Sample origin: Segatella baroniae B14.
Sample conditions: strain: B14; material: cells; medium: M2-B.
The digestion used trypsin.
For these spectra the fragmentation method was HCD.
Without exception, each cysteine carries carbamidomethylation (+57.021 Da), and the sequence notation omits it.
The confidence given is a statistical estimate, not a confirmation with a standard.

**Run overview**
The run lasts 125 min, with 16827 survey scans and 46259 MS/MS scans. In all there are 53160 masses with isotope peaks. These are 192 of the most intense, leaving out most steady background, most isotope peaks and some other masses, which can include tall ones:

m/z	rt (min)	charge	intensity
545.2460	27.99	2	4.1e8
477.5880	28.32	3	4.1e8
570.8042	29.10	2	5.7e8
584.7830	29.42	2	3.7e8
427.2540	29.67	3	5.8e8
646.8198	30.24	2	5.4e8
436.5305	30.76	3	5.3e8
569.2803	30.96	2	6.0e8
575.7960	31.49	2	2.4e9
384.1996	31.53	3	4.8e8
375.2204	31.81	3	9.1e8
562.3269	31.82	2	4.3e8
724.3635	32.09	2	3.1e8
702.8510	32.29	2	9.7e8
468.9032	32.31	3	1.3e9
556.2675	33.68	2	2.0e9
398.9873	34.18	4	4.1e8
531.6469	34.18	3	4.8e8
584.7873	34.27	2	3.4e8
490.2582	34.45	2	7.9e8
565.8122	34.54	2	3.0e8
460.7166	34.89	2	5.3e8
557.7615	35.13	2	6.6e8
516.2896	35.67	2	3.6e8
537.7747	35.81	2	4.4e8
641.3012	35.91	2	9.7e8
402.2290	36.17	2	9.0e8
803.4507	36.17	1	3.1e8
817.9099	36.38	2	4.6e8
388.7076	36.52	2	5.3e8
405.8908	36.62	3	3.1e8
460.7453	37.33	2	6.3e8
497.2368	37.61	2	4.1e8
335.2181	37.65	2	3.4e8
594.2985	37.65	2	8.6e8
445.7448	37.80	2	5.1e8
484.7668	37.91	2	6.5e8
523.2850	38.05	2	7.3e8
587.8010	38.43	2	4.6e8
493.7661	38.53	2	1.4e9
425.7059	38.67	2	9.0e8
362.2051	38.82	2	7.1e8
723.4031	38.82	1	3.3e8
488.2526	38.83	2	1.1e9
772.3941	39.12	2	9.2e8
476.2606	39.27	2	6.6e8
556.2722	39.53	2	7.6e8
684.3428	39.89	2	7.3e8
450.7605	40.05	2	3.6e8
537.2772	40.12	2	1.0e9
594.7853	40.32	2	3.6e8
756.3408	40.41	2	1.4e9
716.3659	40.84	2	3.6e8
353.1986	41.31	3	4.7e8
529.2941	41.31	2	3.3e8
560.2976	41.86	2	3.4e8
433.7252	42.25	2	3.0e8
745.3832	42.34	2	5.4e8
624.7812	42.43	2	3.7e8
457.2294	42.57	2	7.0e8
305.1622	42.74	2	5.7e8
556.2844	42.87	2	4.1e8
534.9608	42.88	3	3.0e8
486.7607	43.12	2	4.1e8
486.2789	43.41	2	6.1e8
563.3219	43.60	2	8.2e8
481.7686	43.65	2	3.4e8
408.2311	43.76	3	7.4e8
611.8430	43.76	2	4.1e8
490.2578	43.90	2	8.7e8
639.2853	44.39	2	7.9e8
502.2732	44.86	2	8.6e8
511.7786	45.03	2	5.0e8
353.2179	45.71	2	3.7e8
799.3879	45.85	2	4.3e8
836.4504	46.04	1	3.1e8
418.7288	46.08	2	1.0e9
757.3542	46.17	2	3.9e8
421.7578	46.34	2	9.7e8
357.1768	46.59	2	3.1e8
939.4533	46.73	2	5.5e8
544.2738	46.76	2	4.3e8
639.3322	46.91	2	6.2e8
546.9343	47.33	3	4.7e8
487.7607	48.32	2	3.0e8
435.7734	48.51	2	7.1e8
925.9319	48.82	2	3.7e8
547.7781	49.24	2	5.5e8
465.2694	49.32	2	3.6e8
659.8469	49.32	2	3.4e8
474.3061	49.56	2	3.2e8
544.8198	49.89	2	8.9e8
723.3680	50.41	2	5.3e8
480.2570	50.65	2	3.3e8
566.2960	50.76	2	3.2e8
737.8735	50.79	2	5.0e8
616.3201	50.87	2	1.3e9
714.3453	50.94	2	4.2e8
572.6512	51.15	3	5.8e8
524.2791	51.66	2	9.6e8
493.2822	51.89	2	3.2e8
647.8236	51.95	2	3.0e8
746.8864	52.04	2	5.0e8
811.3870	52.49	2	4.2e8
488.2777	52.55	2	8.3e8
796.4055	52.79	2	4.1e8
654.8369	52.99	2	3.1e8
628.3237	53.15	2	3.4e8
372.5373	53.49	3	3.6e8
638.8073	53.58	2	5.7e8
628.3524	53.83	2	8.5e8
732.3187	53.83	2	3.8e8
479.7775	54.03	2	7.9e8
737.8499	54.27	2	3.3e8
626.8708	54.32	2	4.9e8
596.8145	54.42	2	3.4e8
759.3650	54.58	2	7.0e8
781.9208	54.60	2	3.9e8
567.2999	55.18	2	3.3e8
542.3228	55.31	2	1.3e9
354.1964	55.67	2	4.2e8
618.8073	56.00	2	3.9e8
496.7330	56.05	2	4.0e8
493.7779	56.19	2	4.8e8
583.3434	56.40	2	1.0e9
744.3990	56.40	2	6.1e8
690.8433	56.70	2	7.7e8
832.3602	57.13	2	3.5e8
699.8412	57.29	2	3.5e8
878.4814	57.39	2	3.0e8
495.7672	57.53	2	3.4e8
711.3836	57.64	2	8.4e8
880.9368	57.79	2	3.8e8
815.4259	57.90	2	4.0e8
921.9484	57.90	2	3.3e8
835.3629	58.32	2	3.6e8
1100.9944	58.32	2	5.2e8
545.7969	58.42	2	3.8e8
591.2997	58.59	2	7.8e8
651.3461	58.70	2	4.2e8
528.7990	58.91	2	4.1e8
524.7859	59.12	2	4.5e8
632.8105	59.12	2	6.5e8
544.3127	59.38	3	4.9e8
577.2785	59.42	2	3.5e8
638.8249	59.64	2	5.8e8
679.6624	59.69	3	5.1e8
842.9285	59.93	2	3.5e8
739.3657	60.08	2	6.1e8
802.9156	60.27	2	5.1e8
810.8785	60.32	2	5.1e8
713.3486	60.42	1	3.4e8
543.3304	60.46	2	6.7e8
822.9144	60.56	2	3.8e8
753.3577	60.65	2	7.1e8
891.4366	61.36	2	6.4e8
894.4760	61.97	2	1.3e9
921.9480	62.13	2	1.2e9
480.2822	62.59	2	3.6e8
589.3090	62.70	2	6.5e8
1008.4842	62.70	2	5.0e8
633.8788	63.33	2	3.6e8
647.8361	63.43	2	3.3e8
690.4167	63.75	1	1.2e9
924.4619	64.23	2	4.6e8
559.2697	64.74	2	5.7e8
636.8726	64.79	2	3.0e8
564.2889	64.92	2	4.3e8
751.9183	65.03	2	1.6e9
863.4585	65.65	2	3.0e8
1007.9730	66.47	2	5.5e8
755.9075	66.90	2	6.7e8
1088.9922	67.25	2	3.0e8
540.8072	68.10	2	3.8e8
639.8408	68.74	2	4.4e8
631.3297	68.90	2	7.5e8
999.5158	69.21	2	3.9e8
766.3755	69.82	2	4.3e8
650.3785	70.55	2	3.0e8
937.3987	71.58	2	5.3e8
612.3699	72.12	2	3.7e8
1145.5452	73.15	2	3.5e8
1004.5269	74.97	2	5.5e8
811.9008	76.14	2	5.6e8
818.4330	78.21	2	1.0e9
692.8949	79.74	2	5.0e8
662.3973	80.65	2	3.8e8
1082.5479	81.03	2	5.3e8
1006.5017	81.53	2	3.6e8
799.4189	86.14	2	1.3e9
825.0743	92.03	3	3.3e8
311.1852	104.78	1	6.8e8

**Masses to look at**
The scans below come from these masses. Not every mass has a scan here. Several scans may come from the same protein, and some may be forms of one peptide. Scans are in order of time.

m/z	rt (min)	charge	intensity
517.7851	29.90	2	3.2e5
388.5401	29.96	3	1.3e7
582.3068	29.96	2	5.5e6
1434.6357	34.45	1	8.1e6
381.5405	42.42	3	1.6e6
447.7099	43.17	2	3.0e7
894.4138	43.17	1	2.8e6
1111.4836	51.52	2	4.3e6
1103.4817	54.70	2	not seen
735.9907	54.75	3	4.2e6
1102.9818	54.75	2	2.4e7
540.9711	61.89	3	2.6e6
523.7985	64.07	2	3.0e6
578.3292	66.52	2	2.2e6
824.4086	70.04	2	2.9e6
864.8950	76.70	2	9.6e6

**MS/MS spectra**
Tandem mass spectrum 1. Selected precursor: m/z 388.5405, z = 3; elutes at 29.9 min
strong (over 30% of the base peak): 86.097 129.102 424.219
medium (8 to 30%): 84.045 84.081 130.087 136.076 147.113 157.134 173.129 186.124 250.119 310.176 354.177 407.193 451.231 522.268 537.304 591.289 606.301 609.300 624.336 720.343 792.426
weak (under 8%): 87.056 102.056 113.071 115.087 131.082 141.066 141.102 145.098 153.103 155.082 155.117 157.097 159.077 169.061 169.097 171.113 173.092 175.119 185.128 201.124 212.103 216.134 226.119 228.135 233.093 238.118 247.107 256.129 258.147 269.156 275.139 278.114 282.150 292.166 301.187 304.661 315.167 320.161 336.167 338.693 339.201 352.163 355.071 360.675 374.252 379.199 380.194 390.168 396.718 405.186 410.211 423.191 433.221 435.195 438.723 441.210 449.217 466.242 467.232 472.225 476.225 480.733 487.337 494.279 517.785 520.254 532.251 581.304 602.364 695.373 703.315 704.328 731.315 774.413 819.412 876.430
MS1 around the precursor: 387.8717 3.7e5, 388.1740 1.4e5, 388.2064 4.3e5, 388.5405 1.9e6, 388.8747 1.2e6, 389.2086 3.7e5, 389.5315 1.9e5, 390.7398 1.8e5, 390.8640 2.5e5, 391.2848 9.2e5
Sequence: EGGKPASINYK [very high]
From: Uncharacterized protein (PBR_1811, D8DUR0, Segatella baroniae)
Ion assignments:
84.045,Imm-E-H2O
84.081,Imm-K-NH3
86.097,Imm-L/I
87.056,Imm-N
102.056,a1
129.102,y1-H2O
130.087,y1-NH3
136.076,Imm-Y
141.102,internal PA-CO
147.113,y1
159.077,a2
169.061,b2-H2O
169.097,internal PA
173.129,internal SI-CO
186.124,internal GK
201.124,internal SI
226.119,b5-H2O++
228.135,internal IN
238.118,internal PAS-H2O
250.119,internal NY-CO
256.129,internal PAS
269.156,y4++
278.114,internal NY
292.166,y2-H2O
310.176,y2
315.167,internal SIN
354.177,b4-H2O
396.718,y7++
407.193,y3-NH3
424.219,y3
451.231,b5-H2O
517.785,y10++
522.268,b6-H2O
537.304,y4
609.300,b7-H2O
624.336,y5
695.373,y6
774.413,y7-H2O
792.426,y7

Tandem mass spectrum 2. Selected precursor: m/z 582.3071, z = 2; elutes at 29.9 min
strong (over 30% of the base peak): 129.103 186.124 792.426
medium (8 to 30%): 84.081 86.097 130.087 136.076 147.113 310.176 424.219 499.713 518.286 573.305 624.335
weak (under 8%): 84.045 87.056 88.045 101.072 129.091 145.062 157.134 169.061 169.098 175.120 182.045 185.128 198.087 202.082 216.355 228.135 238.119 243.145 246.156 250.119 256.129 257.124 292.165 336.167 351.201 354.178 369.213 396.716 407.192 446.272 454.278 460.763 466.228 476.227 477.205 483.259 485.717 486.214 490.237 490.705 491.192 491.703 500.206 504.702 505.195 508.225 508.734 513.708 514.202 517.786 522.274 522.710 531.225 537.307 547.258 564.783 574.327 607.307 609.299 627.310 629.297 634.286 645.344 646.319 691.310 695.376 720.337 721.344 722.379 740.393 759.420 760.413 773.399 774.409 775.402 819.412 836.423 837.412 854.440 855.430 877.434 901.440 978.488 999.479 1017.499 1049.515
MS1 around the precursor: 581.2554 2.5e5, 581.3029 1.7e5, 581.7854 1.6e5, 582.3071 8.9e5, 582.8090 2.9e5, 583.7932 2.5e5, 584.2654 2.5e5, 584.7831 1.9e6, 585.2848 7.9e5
Same neutral mass as scan 1, in a different charge state and at about the same time. Recurring here: scan 1's y2, y3, y4, y5, y6, y7, y7++ and y10++.
Sequence: EGGKPASINYK [very high]
From: Uncharacterized protein (PBR_1811, D8DUR0, Segatella baroniae)
Ion assignments:
84.045,Imm-E-H2O
84.081,Imm-K-NH3
86.097,Imm-L/I
87.056,Imm-N
129.103,y1-H2O
130.087,y1-NH3
136.076,Imm-Y
147.113,y1
169.061,b2-H2O
169.098,internal PA
186.124,internal GK
228.135,internal IN
238.119,internal PAS-H2O
243.145,internal GGK
256.129,internal PAS
292.165,y2-H2O
310.176,y2
354.178,b4-H2O
369.213,internal PASI
396.716,y7++
407.192,y3-NH3
424.219,y3
460.763,y8++
483.259,internal PASIN
517.786,y10++
518.286,y10++ isotope
537.307,y4
573.305,precursor-H2O++
607.307,y5-NH3
609.299,b7-H2O
624.335,y5
627.310,b7
646.319,internal PASINY
695.376,y6
722.379,b8-H2O
740.393,b8
774.409,y7-H2O
775.402,y7-NH3
792.426,y7
836.423,b9-H2O
837.412,b9-NH3
854.440,b9
1017.499,b10

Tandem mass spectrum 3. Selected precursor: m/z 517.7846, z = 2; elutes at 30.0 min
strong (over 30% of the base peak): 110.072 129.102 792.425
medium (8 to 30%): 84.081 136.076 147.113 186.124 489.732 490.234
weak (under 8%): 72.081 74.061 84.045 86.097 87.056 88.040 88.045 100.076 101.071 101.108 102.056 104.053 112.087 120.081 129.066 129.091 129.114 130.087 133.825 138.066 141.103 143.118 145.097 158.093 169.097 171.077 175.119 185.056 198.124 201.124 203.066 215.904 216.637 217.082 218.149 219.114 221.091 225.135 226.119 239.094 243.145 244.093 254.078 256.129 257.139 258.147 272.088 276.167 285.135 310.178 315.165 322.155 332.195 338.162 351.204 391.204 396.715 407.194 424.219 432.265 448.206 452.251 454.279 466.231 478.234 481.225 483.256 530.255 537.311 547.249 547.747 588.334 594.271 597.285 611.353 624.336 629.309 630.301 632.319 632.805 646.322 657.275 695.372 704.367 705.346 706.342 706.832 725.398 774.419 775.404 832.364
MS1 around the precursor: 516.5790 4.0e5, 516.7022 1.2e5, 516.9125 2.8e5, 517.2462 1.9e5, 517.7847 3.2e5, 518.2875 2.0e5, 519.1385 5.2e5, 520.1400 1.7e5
Compared with scan 2, the neutral mass is about 129.05 Da lighter. Recurring here: scan 2's y1, y2, y3, y4, y5, y6, y7 and y7++. Shifted by that mass: scan 2's b8 to 611.353 (b7 here), b9 to 725.398 (b8 here).
Sequence: GGKPASINYK [very high]
From: Uncharacterized protein (PBR_1811, D8DUR0, Segatella baroniae)
Ion assignments:
84.081,Imm-K-NH3
86.097,Imm-L/I
87.056,a2
101.108,Imm-K
129.102,y1-H2O
130.087,y1-NH3
136.076,Imm-Y
147.113,y1
225.135,b3-H2O
226.119,b3-NH3
243.145,b3
256.129,internal PAS
310.178,y2
315.165,internal SIN
396.715,y7++
407.194,y3-NH3
424.219,y3
452.251,y8-NH3++
478.234,internal SINY
483.256,internal PASIN
537.311,y4
611.353,b7
624.336,y5
646.322,internal PASINY
695.372,y6
725.398,b8
774.419,y7-H2O
775.404,y7-NH3
792.425,y7

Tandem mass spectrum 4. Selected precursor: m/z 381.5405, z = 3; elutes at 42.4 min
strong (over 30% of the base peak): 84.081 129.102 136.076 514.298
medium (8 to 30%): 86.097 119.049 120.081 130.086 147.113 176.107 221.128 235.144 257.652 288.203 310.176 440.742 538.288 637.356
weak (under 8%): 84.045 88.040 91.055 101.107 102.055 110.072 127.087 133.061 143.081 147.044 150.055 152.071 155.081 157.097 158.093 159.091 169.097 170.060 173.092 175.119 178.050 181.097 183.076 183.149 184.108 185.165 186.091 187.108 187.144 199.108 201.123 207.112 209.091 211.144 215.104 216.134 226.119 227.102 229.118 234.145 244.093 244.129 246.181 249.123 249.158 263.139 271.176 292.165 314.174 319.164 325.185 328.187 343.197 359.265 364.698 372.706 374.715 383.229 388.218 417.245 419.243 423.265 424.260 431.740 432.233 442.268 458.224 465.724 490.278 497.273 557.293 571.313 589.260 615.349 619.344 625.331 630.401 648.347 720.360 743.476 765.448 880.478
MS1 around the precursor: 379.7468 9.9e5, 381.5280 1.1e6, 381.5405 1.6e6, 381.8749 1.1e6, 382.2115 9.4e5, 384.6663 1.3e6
Sequence: YVDKVDIYK [very high]
From: Uncharacterized protein (PBR_2460, D8DVI2, Segatella baroniae)
Ion assignments:
84.081,Imm-K-NH3
86.097,Imm-L/I
88.040,Imm-D
101.107,Imm-K
129.102,y1-H2O
130.086,y1-NH3
136.076,Imm-Y
147.113,y1
235.144,a2
263.139,b2
292.165,y2-H2O
310.176,y2
328.187,internal VDI
343.197,internal VDK
374.715,y6-NH3++
383.229,y6++
423.265,y3
431.740,y7-H2O++
432.233,y7-NH3++
440.742,y7++
442.268,internal VDKV
458.224,internal DKVD
490.278,y8++
538.288,y4
619.344,y5-H2O
637.356,y5
720.360,b6
765.448,y6
880.478,y7

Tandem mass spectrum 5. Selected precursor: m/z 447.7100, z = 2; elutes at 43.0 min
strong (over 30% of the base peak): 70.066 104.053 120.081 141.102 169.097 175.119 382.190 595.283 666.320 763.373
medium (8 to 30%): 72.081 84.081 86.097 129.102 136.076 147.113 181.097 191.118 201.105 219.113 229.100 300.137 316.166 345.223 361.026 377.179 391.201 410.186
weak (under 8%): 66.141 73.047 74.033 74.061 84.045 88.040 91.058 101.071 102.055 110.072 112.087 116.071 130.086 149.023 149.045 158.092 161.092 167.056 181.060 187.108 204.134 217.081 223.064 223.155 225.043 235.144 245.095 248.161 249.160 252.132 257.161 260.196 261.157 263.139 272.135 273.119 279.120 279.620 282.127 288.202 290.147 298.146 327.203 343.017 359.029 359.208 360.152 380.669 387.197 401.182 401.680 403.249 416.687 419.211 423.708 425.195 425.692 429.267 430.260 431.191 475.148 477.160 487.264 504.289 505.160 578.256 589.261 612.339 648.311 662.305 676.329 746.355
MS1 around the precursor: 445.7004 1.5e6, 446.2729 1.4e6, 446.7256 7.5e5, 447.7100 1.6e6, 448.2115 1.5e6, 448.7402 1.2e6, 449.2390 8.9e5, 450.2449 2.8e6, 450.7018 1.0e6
Sequence: MPAFASDR [very high]
From: Uncharacterized protein (PBR_1811, D8DUR0, Segatella baroniae)
Ion assignments:
70.066,Imm-P
88.040,Imm-D
104.053,Imm-M
112.087,Imm-R-NH3
120.081,Imm-F
141.102,internal PA-CO
158.092,y1-NH3
169.097,internal PA
175.119,y1
191.118,internal AF-CO
201.105,a2
219.113,internal AF
229.100,b2
272.135,y2-H2O
273.119,y2-NH3
282.127,b3-H2O
290.147,y2
298.146,y5++
300.137,b3
316.166,internal PAF
360.152,y3-NH3
377.179,y3
382.190,y7++
431.191,y4-NH3
578.256,y5-NH3
589.261,internal PAFASD
595.283,y5
648.311,y6-H2O
666.320,y6
763.373,y7

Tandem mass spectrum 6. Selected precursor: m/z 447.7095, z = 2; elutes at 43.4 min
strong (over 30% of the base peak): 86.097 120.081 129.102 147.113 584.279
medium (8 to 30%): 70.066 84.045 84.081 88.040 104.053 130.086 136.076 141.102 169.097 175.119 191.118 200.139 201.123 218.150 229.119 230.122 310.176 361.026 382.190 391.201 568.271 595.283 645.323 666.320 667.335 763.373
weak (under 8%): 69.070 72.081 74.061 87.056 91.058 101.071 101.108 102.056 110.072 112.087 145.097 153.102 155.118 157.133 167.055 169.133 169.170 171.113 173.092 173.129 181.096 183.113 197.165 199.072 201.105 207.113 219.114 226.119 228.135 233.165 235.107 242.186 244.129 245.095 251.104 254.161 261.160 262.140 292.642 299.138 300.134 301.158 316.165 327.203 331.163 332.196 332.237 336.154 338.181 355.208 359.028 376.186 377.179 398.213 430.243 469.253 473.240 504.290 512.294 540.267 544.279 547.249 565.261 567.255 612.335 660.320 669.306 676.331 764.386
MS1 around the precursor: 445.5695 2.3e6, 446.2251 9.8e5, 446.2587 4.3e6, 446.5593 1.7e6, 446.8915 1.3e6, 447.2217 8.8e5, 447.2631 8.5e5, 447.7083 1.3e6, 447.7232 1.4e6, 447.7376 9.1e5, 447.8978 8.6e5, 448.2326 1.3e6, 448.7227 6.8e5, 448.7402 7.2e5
Same precursor as scan 5 and at about the same time. Shared peaks include scan 5's b3, y1, y3, y5, y6, y7 and y7++.
Sequence: MPAFASDR [high]
From: Uncharacterized protein (PBR_1811, D8DUR0, Segatella baroniae)
Ion assignments:
70.066,Imm-P
88.040,Imm-D
104.053,Imm-M
112.087,Imm-R-NH3
120.081,Imm-F
175.119,y1
201.105,a2
300.134,b3
316.165,internal PAF
377.179,y3
382.190,y7++
595.283,y5
666.320,y6
763.373,y7
Probably co-isolated: RPTNDITAYYK/3 at m/z 447.90, with y1 147.113, b2 254.161, y2 310.176, b3 355.208, b4 469.253, y3 473.240, y4 544.279, b5 584.279, y5 645.323

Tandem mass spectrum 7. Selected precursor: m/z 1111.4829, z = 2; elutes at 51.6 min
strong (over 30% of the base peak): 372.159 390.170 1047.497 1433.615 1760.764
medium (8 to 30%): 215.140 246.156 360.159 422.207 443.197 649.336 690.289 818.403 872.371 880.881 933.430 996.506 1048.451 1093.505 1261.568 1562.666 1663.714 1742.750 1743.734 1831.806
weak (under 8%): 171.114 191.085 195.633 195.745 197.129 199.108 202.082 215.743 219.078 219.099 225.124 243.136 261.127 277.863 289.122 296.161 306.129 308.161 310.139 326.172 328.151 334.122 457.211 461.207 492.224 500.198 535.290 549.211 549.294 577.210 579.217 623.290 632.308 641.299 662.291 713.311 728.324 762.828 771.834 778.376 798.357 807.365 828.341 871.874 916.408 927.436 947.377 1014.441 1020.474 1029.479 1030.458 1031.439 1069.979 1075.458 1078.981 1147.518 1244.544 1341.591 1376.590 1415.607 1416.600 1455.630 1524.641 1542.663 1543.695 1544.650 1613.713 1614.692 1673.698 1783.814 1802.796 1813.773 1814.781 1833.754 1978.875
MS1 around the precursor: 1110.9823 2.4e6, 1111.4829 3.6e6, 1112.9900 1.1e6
Sequence: EIM(ox)APTEGDNVDDRLENSAE isolated at M+1 [very high]
From: Uncharacterized protein (PBR_1811, D8DUR0, Segatella baroniae)
Ion assignments:
171.114,internal PT-CO
191.085,internal M(ox)A-CO
199.108,internal PT
202.082,internal NS
215.140,a2
219.078,internal M(ox)A
219.099,y2
225.124,b2-H2O
243.136,b2
261.127,internal IM(ox)
306.129,y3
310.139,internal PTE-H2O
326.172,b3-CH4SO
328.151,internal PTE
372.159,b3-H2O
390.170,b3
443.197,b4-H2O
461.207,b4
500.198,internal PTEGD
549.211,y5
641.299,b6-H2O
662.291,y6
771.834,b14-NH3++
818.403,y7
871.874,y16-H2O++
872.371,y16-NH3++
880.881,y16++
916.408,y17++
933.430,y8
1030.458,y9-H2O
1031.439,y9-NH3
1048.451,y9
1078.981,precursor-CH4SO++
1147.518,y10
1244.544,y11-NH3
1261.568,y11
1376.590,y12
1415.607,y13-H2O
1416.600,y13-NH3
1433.615,y13
1542.663,b14-NH3
1544.650,y14-H2O
1562.666,y14
1663.714,y15
1742.750,y16-H2O
1743.734,y16-NH3
1760.764,y16
1783.814,b16-H2O
1813.773,y17-H2O
1814.781,y17-NH3
1831.806,y17

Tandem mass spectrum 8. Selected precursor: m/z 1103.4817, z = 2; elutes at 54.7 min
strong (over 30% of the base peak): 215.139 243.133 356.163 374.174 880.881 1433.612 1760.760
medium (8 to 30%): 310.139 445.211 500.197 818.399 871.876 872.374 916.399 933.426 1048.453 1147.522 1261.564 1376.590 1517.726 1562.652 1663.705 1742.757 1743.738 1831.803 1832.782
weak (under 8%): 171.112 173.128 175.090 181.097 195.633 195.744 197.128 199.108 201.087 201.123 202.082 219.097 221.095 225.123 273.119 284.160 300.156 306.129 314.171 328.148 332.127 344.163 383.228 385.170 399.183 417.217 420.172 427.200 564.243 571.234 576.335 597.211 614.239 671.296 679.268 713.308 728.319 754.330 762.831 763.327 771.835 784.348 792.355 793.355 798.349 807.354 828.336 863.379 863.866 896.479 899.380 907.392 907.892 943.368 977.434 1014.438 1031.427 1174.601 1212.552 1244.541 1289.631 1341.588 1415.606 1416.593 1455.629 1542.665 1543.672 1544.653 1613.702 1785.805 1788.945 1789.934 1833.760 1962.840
Sequence: EIMAPTEGDNVDDRLENSAE isolated at M+1 [very high]
From: Uncharacterized protein (PBR_1811, D8DUR0, Segatella baroniae)
Ion assignments:
171.112,internal PT-CO
181.097,internal PT-H2O
199.108,internal PT
201.087,y2-H2O
202.082,internal NS
215.139,a2
219.097,y2
225.123,b2-H2O
243.133,b2
273.119,internal NSA
306.129,y3
310.139,internal PTE-H2O
328.148,internal PTE
356.163,b3-H2O
374.174,b3
385.170,internal PTEG
417.217,a4
420.172,y4
427.200,b4-H2O
445.211,b4
500.197,internal PTEGD
614.239,internal PTEGDN
763.327,b14-H2O++
818.399,y7
871.876,y16-H2O++
872.374,y16-NH3++
880.881,y16++
907.392,y17-H2O++
907.892,y17-NH3++
916.399,y17++
933.426,y8
1031.427,y9-NH3
1048.453,y9
1147.522,y10
1244.541,y11-NH3
1261.564,y11
1376.590,y12
1415.606,y13-H2O
1416.593,y13-NH3
1433.612,y13
1543.672,b14
1544.653,y14-H2O
1562.652,y14
1663.705,y15
1742.757,y16-H2O
1743.738,y16-NH3
1760.760,y16
1785.805,b16
1831.803,y17
1962.840,y18

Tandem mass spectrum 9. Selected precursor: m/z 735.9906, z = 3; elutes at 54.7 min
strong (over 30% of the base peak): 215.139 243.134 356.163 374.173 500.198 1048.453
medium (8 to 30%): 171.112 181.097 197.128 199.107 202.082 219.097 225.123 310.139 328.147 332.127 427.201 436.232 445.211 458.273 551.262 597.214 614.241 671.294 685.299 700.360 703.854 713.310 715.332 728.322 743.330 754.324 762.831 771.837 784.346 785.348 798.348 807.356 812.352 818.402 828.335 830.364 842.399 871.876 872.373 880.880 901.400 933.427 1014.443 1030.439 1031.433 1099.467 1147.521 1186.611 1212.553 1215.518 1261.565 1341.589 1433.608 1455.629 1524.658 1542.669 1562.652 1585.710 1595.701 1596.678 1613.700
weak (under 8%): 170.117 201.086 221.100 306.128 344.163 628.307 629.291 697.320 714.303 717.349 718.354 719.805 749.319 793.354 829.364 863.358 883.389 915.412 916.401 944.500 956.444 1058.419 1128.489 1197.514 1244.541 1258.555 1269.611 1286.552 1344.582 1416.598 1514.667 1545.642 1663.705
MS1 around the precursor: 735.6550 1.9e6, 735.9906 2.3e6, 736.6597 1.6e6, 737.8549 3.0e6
Sequence: EIMAPTEGDNVDDRLENSAE isolated at M+1 [very high]
From: Uncharacterized protein (PBR_1811, D8DUR0, Segatella baroniae)
Ion assignments:
171.112,internal PT-CO
181.097,internal PT-H2O
199.107,internal PT
201.086,y2-H2O
202.082,internal NS
215.139,a2
219.097,y2
225.123,b2-H2O
243.134,b2
306.128,y3
356.163,b3-H2O
374.173,b3
427.201,b4-H2O
445.211,b4
500.198,internal PTEGD
614.241,internal PTEGDN
818.402,y7
871.876,y16-H2O++
872.373,y16-NH3++
880.880,y16++
915.412,y8-H2O
916.401,y17++
933.427,y8
1030.439,y9-H2O
1031.433,y9-NH3
1048.453,y9
1147.521,y10
1244.541,y11-NH3
1261.565,y11
1416.598,y13-NH3
1433.608,y13
1562.652,y14
1663.705,y15

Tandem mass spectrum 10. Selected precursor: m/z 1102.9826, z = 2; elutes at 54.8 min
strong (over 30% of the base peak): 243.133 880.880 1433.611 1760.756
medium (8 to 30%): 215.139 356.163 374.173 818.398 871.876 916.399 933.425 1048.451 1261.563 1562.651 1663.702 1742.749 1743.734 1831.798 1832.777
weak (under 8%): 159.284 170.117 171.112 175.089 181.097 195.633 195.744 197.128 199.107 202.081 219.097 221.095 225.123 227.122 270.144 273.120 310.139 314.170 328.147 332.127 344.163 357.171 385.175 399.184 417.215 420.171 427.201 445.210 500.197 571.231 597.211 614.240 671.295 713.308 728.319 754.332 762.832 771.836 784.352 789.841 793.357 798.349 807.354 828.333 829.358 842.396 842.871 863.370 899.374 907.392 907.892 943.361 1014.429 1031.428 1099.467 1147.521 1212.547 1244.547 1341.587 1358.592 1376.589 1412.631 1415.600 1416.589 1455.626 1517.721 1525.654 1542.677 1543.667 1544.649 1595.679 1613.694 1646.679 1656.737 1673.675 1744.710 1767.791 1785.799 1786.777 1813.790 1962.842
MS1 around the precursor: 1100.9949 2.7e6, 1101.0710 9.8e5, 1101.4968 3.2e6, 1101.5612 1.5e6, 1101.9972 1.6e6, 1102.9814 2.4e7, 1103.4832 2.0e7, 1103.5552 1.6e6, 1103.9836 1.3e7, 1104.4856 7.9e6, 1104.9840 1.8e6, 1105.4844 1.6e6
Sequence: EIMAPTEGDNVDDRLENSAE [very high]
From: Uncharacterized protein (PBR_1811, D8DUR0, Segatella baroniae)
Ion assignments:
171.112,internal PT-CO
181.097,internal PT-H2O
199.107,internal PT
202.081,internal NS
215.139,a2
219.097,y2
225.123,b2-H2O
243.133,b2
270.144,internal APT
273.120,internal NSA
310.139,internal PTE-H2O
328.147,internal PTE
356.163,b3-H2O
374.173,b3
399.184,internal APTE
417.215,a4
420.171,y4
427.201,b4-H2O
445.210,b4
500.197,internal PTEGD
614.240,internal PTEGDN
818.398,y7
871.876,y16-H2O++
880.880,y16++
907.392,y17-H2O++
907.892,y17-NH3++
916.399,y17++
933.425,y8
1031.428,y9-NH3
1048.451,y9
1147.521,y10
1244.547,y11-NH3
1261.563,y11
1376.589,y12
1415.600,y13-H2O
1416.589,y13-NH3
1433.611,y13
1525.654,b14-H2O
1543.667,b14
1544.649,y14-H2O
1562.651,y14
1646.679,y15-NH3
1656.737,b15
1663.702,y15
1742.749,y16-H2O
1743.734,y16-NH3
1760.756,y16
1767.791,b16-H2O
1785.799,b16
1813.790,y17-H2O
1831.798,y17
1962.842,y18

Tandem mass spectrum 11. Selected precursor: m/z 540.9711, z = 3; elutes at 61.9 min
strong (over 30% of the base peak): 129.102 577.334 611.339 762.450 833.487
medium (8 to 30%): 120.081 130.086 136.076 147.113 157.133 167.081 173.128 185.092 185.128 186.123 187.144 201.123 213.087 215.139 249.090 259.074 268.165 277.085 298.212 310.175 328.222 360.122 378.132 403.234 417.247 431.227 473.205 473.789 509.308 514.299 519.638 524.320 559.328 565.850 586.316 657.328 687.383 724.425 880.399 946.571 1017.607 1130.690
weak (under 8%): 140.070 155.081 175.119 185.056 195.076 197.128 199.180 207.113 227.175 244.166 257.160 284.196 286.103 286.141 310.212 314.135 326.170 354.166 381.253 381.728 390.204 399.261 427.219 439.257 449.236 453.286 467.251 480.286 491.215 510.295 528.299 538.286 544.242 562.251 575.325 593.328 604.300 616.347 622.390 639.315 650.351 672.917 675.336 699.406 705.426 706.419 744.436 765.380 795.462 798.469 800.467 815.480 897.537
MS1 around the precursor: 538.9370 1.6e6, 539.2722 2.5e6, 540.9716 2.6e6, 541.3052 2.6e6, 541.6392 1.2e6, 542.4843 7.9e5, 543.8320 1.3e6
Sequence: M(ox)ETILAIAGKPGLYK [very high]
From: Uncharacterized protein (PBR_1811, D8DUR0, Segatella baroniae)
Ion assignments:
129.102,y1-H2O
130.086,y1-NH3
136.076,Imm-Y
147.113,y1
155.081,internal PG
186.123,internal GK
187.144,internal TI-CO
197.128,internal TI-H2O
199.180,internal IL-CO
213.087,b2-CH4SO
215.139,internal TI
227.175,internal IL
249.090,a2
257.160,internal AGK
259.074,b2-H2O
268.165,internal PGL
277.085,b2
298.212,internal ILA
310.175,y2
310.212,internal TIL-H2O
314.135,b3-CH4SO
328.222,internal TIL
360.122,b3-H2O
378.132,b3
381.728,y7++
399.261,internal TILA
417.247,y8++
427.219,b4-CH4SO
431.227,internal PGLY
473.205,b4-H2O
473.789,y9++
480.286,y4
491.215,b4
509.308,y10++
519.638,precursor-CH4SO+++
565.850,y11++
577.334,y5
604.300,b5
611.339,b6-CH4SO
622.390,y12++
657.328,b6-H2O
672.917,y13++
675.336,b6
705.426,y6
724.425,b7-CH4SO
762.450,y7
795.462,b8-CH4SO
833.487,y8
946.571,y9
1017.607,y10
1130.690,y11
Probably co-isolated: ALVVLPEVNK/2 at m/z 541.33, with b2 185.128, b3 284.196, y5 586.316, y6 699.406, y7 798.469, y8 897.537

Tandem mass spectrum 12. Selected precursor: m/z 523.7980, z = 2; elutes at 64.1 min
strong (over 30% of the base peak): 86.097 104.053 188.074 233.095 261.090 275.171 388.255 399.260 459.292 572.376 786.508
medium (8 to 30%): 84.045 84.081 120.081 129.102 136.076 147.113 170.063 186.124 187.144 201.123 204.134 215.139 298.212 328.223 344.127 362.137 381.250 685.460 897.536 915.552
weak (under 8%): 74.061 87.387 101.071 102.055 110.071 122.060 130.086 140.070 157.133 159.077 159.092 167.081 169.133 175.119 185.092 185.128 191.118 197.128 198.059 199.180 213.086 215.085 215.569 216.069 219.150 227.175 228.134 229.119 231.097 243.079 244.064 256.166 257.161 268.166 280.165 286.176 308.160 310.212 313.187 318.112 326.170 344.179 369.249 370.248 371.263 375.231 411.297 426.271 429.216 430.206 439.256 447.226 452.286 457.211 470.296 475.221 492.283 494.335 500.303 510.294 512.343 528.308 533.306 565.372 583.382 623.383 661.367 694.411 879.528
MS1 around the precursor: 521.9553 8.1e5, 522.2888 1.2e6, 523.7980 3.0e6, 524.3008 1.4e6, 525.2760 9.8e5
Sequence: METILAIAGK [very high]
From: Uncharacterized protein (PBR_1811, D8DUR0, Segatella baroniae)
Ion assignments:
74.061,Imm-T
84.045,Imm-E-H2O
84.081,Imm-K-NH3
86.097,Imm-L/I
102.055,Imm-E
104.053,Imm-M
129.102,y1-H2O
130.086,y1-NH3
147.113,y1
157.133,internal LA-CO
185.128,internal LA
186.124,y2-H2O
187.144,internal TI-CO
197.128,internal TI-H2O
199.180,internal IL-CO
204.134,y2
213.086,internal ET-H2O
215.139,internal TI
227.175,internal IL
231.097,internal ET
233.095,a2
243.079,b2-H2O
256.166,internal AIA
257.161,y3-H2O
261.090,b2
275.171,y3
298.212,internal ILA
310.212,internal TIL-H2O
313.187,internal AIAG
326.170,internal ETI-H2O
328.223,internal TIL
344.127,b3-H2O
344.179,internal ETI
362.137,b3
369.249,internal LAIA
388.255,y4
399.260,internal TILA
411.297,internal ILAI
447.226,a4
457.211,b4-H2O
459.292,y5
475.221,b4
572.376,y6
685.460,y7
786.508,y8
897.536,y9-H2O
915.552,y9

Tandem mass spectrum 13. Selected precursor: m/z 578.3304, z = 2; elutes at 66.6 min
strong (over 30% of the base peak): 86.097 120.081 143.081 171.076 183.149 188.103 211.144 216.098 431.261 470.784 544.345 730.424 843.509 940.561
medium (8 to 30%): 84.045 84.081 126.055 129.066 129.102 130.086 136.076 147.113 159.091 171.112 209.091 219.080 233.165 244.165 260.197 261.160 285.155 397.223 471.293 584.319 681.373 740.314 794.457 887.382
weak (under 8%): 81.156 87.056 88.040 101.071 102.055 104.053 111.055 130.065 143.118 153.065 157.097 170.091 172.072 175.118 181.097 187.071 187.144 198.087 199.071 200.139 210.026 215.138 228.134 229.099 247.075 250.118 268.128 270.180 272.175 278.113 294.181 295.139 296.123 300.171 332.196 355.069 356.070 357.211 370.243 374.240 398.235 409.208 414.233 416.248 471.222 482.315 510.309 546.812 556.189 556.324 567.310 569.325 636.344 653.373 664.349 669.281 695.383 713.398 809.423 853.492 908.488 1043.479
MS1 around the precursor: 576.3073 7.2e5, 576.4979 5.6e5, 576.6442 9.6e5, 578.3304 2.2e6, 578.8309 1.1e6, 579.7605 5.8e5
Sequence: NTPLWIGNIK [very high]
From: Uncharacterized protein (PBR_2460, D8DVI2, Segatella baroniae)
Ion assignments:
84.081,Imm-K-NH3
86.097,Imm-L/I
87.056,a1
129.102,y1-H2O
130.086,y1-NH3
143.118,internal IG-CO
147.113,y1
159.091,Imm-W
171.112,internal IG
172.072,internal GN
183.149,internal PL-CO
188.103,a2
198.087,b2-H2O
199.071,b2-NH3
200.139,internal NI-CO
211.144,internal PL
216.098,b2
228.134,internal NI
260.197,y2
272.175,internal LW-CO
285.155,a3
295.139,b3-H2O
296.123,b3-NH3
300.171,internal LW
357.211,y3-NH3
374.240,y3
397.223,internal PLW
409.208,b4-NH3
414.233,y4-NH3
431.261,y4
470.784,y8++
510.309,internal PLWI
544.345,y5
569.325,precursor-H2O++
681.373,internal PLWIGN
713.398,y6-NH3
730.424,y6
843.509,y7
940.561,y8

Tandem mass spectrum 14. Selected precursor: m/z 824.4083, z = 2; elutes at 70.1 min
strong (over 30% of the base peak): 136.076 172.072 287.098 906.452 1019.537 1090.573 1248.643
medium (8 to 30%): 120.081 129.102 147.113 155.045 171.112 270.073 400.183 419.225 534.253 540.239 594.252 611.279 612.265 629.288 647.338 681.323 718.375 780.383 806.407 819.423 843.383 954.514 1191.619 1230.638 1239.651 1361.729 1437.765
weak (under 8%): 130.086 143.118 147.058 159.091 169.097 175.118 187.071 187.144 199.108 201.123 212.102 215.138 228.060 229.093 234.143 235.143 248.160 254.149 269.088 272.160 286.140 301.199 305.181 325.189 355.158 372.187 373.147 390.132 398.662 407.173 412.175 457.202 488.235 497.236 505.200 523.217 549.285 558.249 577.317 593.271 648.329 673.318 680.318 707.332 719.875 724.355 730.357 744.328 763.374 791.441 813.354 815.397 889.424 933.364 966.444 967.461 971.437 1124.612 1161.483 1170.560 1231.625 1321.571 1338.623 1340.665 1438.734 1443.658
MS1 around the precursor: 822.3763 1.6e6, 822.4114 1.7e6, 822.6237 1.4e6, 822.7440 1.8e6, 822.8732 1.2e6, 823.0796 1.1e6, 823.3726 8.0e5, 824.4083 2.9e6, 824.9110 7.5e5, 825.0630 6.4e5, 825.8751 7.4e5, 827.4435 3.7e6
Sequence: NGDLGTAISTAIDNASK [very high]
From: Uncharacterized protein (PBR_2460, D8DVI2, Segatella baroniae)
Ion assignments:
129.102,y1-H2O
130.086,y1-NH3
143.118,internal LG-CO
147.113,y1
155.045,b2-NH3
171.112,internal LG
172.072,b2
201.123,internal IS
234.143,y2
254.149,internal LGT-H2O
269.088,b3-H2O
270.073,b3-NH3
272.160,internal LGT
286.140,internal GDL
287.098,b3
305.181,y3
372.187,a4
400.183,b4
419.225,y4
457.202,b5
534.253,y5
540.239,b6-H2O
558.249,b6
611.279,b7-H2O
612.265,b7-NH3
629.288,b7
647.338,y6
718.375,y7
724.355,b8-H2O
819.423,y8
889.424,y9-NH3
906.452,y9
1019.537,y10
1090.573,y11
1191.619,y12
1230.638,y13-H2O
1231.625,y13-NH3
1248.643,y13
1361.729,y14

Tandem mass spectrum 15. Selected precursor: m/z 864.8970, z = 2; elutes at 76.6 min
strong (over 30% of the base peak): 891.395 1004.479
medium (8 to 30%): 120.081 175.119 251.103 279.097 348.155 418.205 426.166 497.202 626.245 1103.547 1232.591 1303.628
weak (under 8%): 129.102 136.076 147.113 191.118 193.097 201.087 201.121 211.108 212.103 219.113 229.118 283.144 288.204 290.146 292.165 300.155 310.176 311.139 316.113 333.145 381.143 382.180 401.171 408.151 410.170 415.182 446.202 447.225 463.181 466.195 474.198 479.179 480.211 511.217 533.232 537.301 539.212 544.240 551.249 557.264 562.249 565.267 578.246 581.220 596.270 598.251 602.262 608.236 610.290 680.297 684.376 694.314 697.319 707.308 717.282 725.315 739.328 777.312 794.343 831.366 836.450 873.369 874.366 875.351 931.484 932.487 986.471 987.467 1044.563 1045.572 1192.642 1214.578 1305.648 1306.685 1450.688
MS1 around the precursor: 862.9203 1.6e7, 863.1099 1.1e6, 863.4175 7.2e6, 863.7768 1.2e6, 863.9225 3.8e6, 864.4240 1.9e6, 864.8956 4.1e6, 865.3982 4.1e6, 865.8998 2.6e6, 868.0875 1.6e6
Sequence: DYFAEVLPNFDQDR [very high]
From: Uncharacterized protein (PBR_1811, D8DUR0, Segatella baroniae)
Ion assignments:
120.081,Imm-F
136.076,Imm-Y
175.119,y1
191.118,internal FA-CO
201.087,internal AE
201.121,internal EV-CO
211.108,internal EV-H2O
212.103,internal PN
219.113,internal FA
229.118,internal EV
251.103,a2
279.097,b2
283.144,internal YF-CO
290.146,y2
300.155,internal AEV
311.139,internal YF
348.155,internal FAE
408.151,b3-H2O
418.205,y3
426.166,b3
446.202,y7++
447.225,internal FAEV
474.198,internal PNFD
497.202,b4
511.217,internal YFAE
533.232,y4
598.251,a5
608.236,b5-H2O
626.245,b5
680.297,y5
697.319,a6
707.308,b6-H2O
717.282,internal PNFDQD
725.315,b6
777.312,y6-NH3
794.343,y6
874.366,y7-NH3
891.395,y7
986.471,y8-H2O
1004.479,y8
1103.547,y9
1214.578,y10-H2O
1232.591,y10
1303.628,y11
1450.688,y12

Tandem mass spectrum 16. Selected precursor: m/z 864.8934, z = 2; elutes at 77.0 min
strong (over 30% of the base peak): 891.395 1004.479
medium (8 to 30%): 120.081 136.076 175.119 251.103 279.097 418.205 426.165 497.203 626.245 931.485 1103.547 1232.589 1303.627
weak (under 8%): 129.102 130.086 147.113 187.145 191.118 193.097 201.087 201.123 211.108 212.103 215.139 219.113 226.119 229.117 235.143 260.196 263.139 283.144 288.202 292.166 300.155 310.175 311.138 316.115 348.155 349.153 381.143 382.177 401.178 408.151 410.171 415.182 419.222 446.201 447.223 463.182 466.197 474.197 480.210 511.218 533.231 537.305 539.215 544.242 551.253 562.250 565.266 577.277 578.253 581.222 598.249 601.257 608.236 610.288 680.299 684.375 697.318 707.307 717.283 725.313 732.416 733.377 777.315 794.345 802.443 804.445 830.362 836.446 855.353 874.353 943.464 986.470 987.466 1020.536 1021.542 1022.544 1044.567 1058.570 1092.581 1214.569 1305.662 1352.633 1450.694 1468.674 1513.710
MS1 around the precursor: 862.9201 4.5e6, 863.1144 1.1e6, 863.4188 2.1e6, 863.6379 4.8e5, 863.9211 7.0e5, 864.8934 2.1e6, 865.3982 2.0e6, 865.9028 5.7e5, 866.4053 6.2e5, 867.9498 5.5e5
Same precursor as scan 15 and at about the same time. Shared peaks include scan 15's y6, y7, y7++, y8, y9, y10, y11 and y12.
Sequence: DYFAEVLPNFDQDR [very high]
From: Uncharacterized protein (PBR_1811, D8DUR0, Segatella baroniae)
Ion assignments:
120.081,Imm-F
136.076,Imm-Y
175.119,y1
191.118,internal FA-CO
201.087,internal AE
201.123,internal EV-CO
211.108,internal EV-H2O
212.103,internal PN
219.113,internal FA
229.117,internal EV
251.103,a2
279.097,b2
283.144,internal YF-CO
300.155,internal AEV
311.138,internal YF
348.155,internal FAE
382.177,internal YFA
401.178,y3-NH3
408.151,b3-H2O
418.205,y3
426.165,b3
446.201,y7++
447.223,internal FAEV
474.197,internal PNFD
497.203,b4
511.218,internal YFAE
533.231,y4
598.249,a5
608.236,b5-H2O
626.245,b5
680.299,y5
697.318,a6
707.307,b6-H2O
717.283,internal PNFDQD
725.313,b6
777.315,y6-NH3
794.345,y6
891.395,y7
986.470,y8-H2O
1004.479,y8
1103.547,y9
1214.569,y10-H2O
1232.589,y10
1303.627,y11
1450.694,y12

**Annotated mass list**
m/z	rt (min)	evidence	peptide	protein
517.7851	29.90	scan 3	GGKPASINYK	Uncharacterized protein (D8DUR0)
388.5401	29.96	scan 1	EGGKPASINYK	Uncharacterized protein (D8DUR0)
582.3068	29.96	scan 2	EGGKPASINYK	Uncharacterized protein (D8DUR0)
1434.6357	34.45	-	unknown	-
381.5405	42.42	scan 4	YVDKVDIYK	Uncharacterized protein (D8DVI2)
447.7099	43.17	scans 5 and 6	MPAFASDR	Uncharacterized protein (D8DUR0)
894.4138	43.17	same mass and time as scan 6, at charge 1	MPAFASDR	Uncharacterized protein (D8DUR0)
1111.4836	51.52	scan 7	EIM(ox)APTEGDNVDDRLENSAE isolated at M+1	Uncharacterized protein (D8DUR0)
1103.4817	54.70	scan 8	EIMAPTEGDNVDDRLENSAE isolated at M+1	Uncharacterized protein (D8DUR0)
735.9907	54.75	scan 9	EIMAPTEGDNVDDRLENSAE isolated at M+1	Uncharacterized protein (D8DUR0)
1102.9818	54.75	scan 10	EIMAPTEGDNVDDRLENSAE	Uncharacterized protein (D8DUR0)
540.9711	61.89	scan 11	M(ox)ETILAIAGKPGLYK	Uncharacterized protein (D8DUR0)
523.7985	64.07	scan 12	METILAIAGK	Uncharacterized protein (D8DUR0)
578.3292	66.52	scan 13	NTPLWIGNIK	Uncharacterized protein (D8DVI2)
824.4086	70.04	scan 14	NGDLGTAISTAIDNASK	Uncharacterized protein (D8DVI2)
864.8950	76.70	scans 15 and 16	DYFAEVLPNFDQDR	Uncharacterized protein (D8DUR0)

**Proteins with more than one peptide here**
- Scans 1, 2, 3, 5, 6, 7, 8, 9, 10, 11, 12, 15 and 16: 7 peptides of Uncharacterized protein (PBR_1811, D8DUR0, Segatella baroniae). These scans cover residues 1-15, 36-43, 72-82, 91-104 and 130-149 of its 149 residues.
- Scans 4, 13 and 14: 3 peptides of Uncharacterized protein (PBR_2460, D8DVI2, Segatella baroniae). These scans cover residues 31-47, 173-182 and 245-253 of its 483 residues.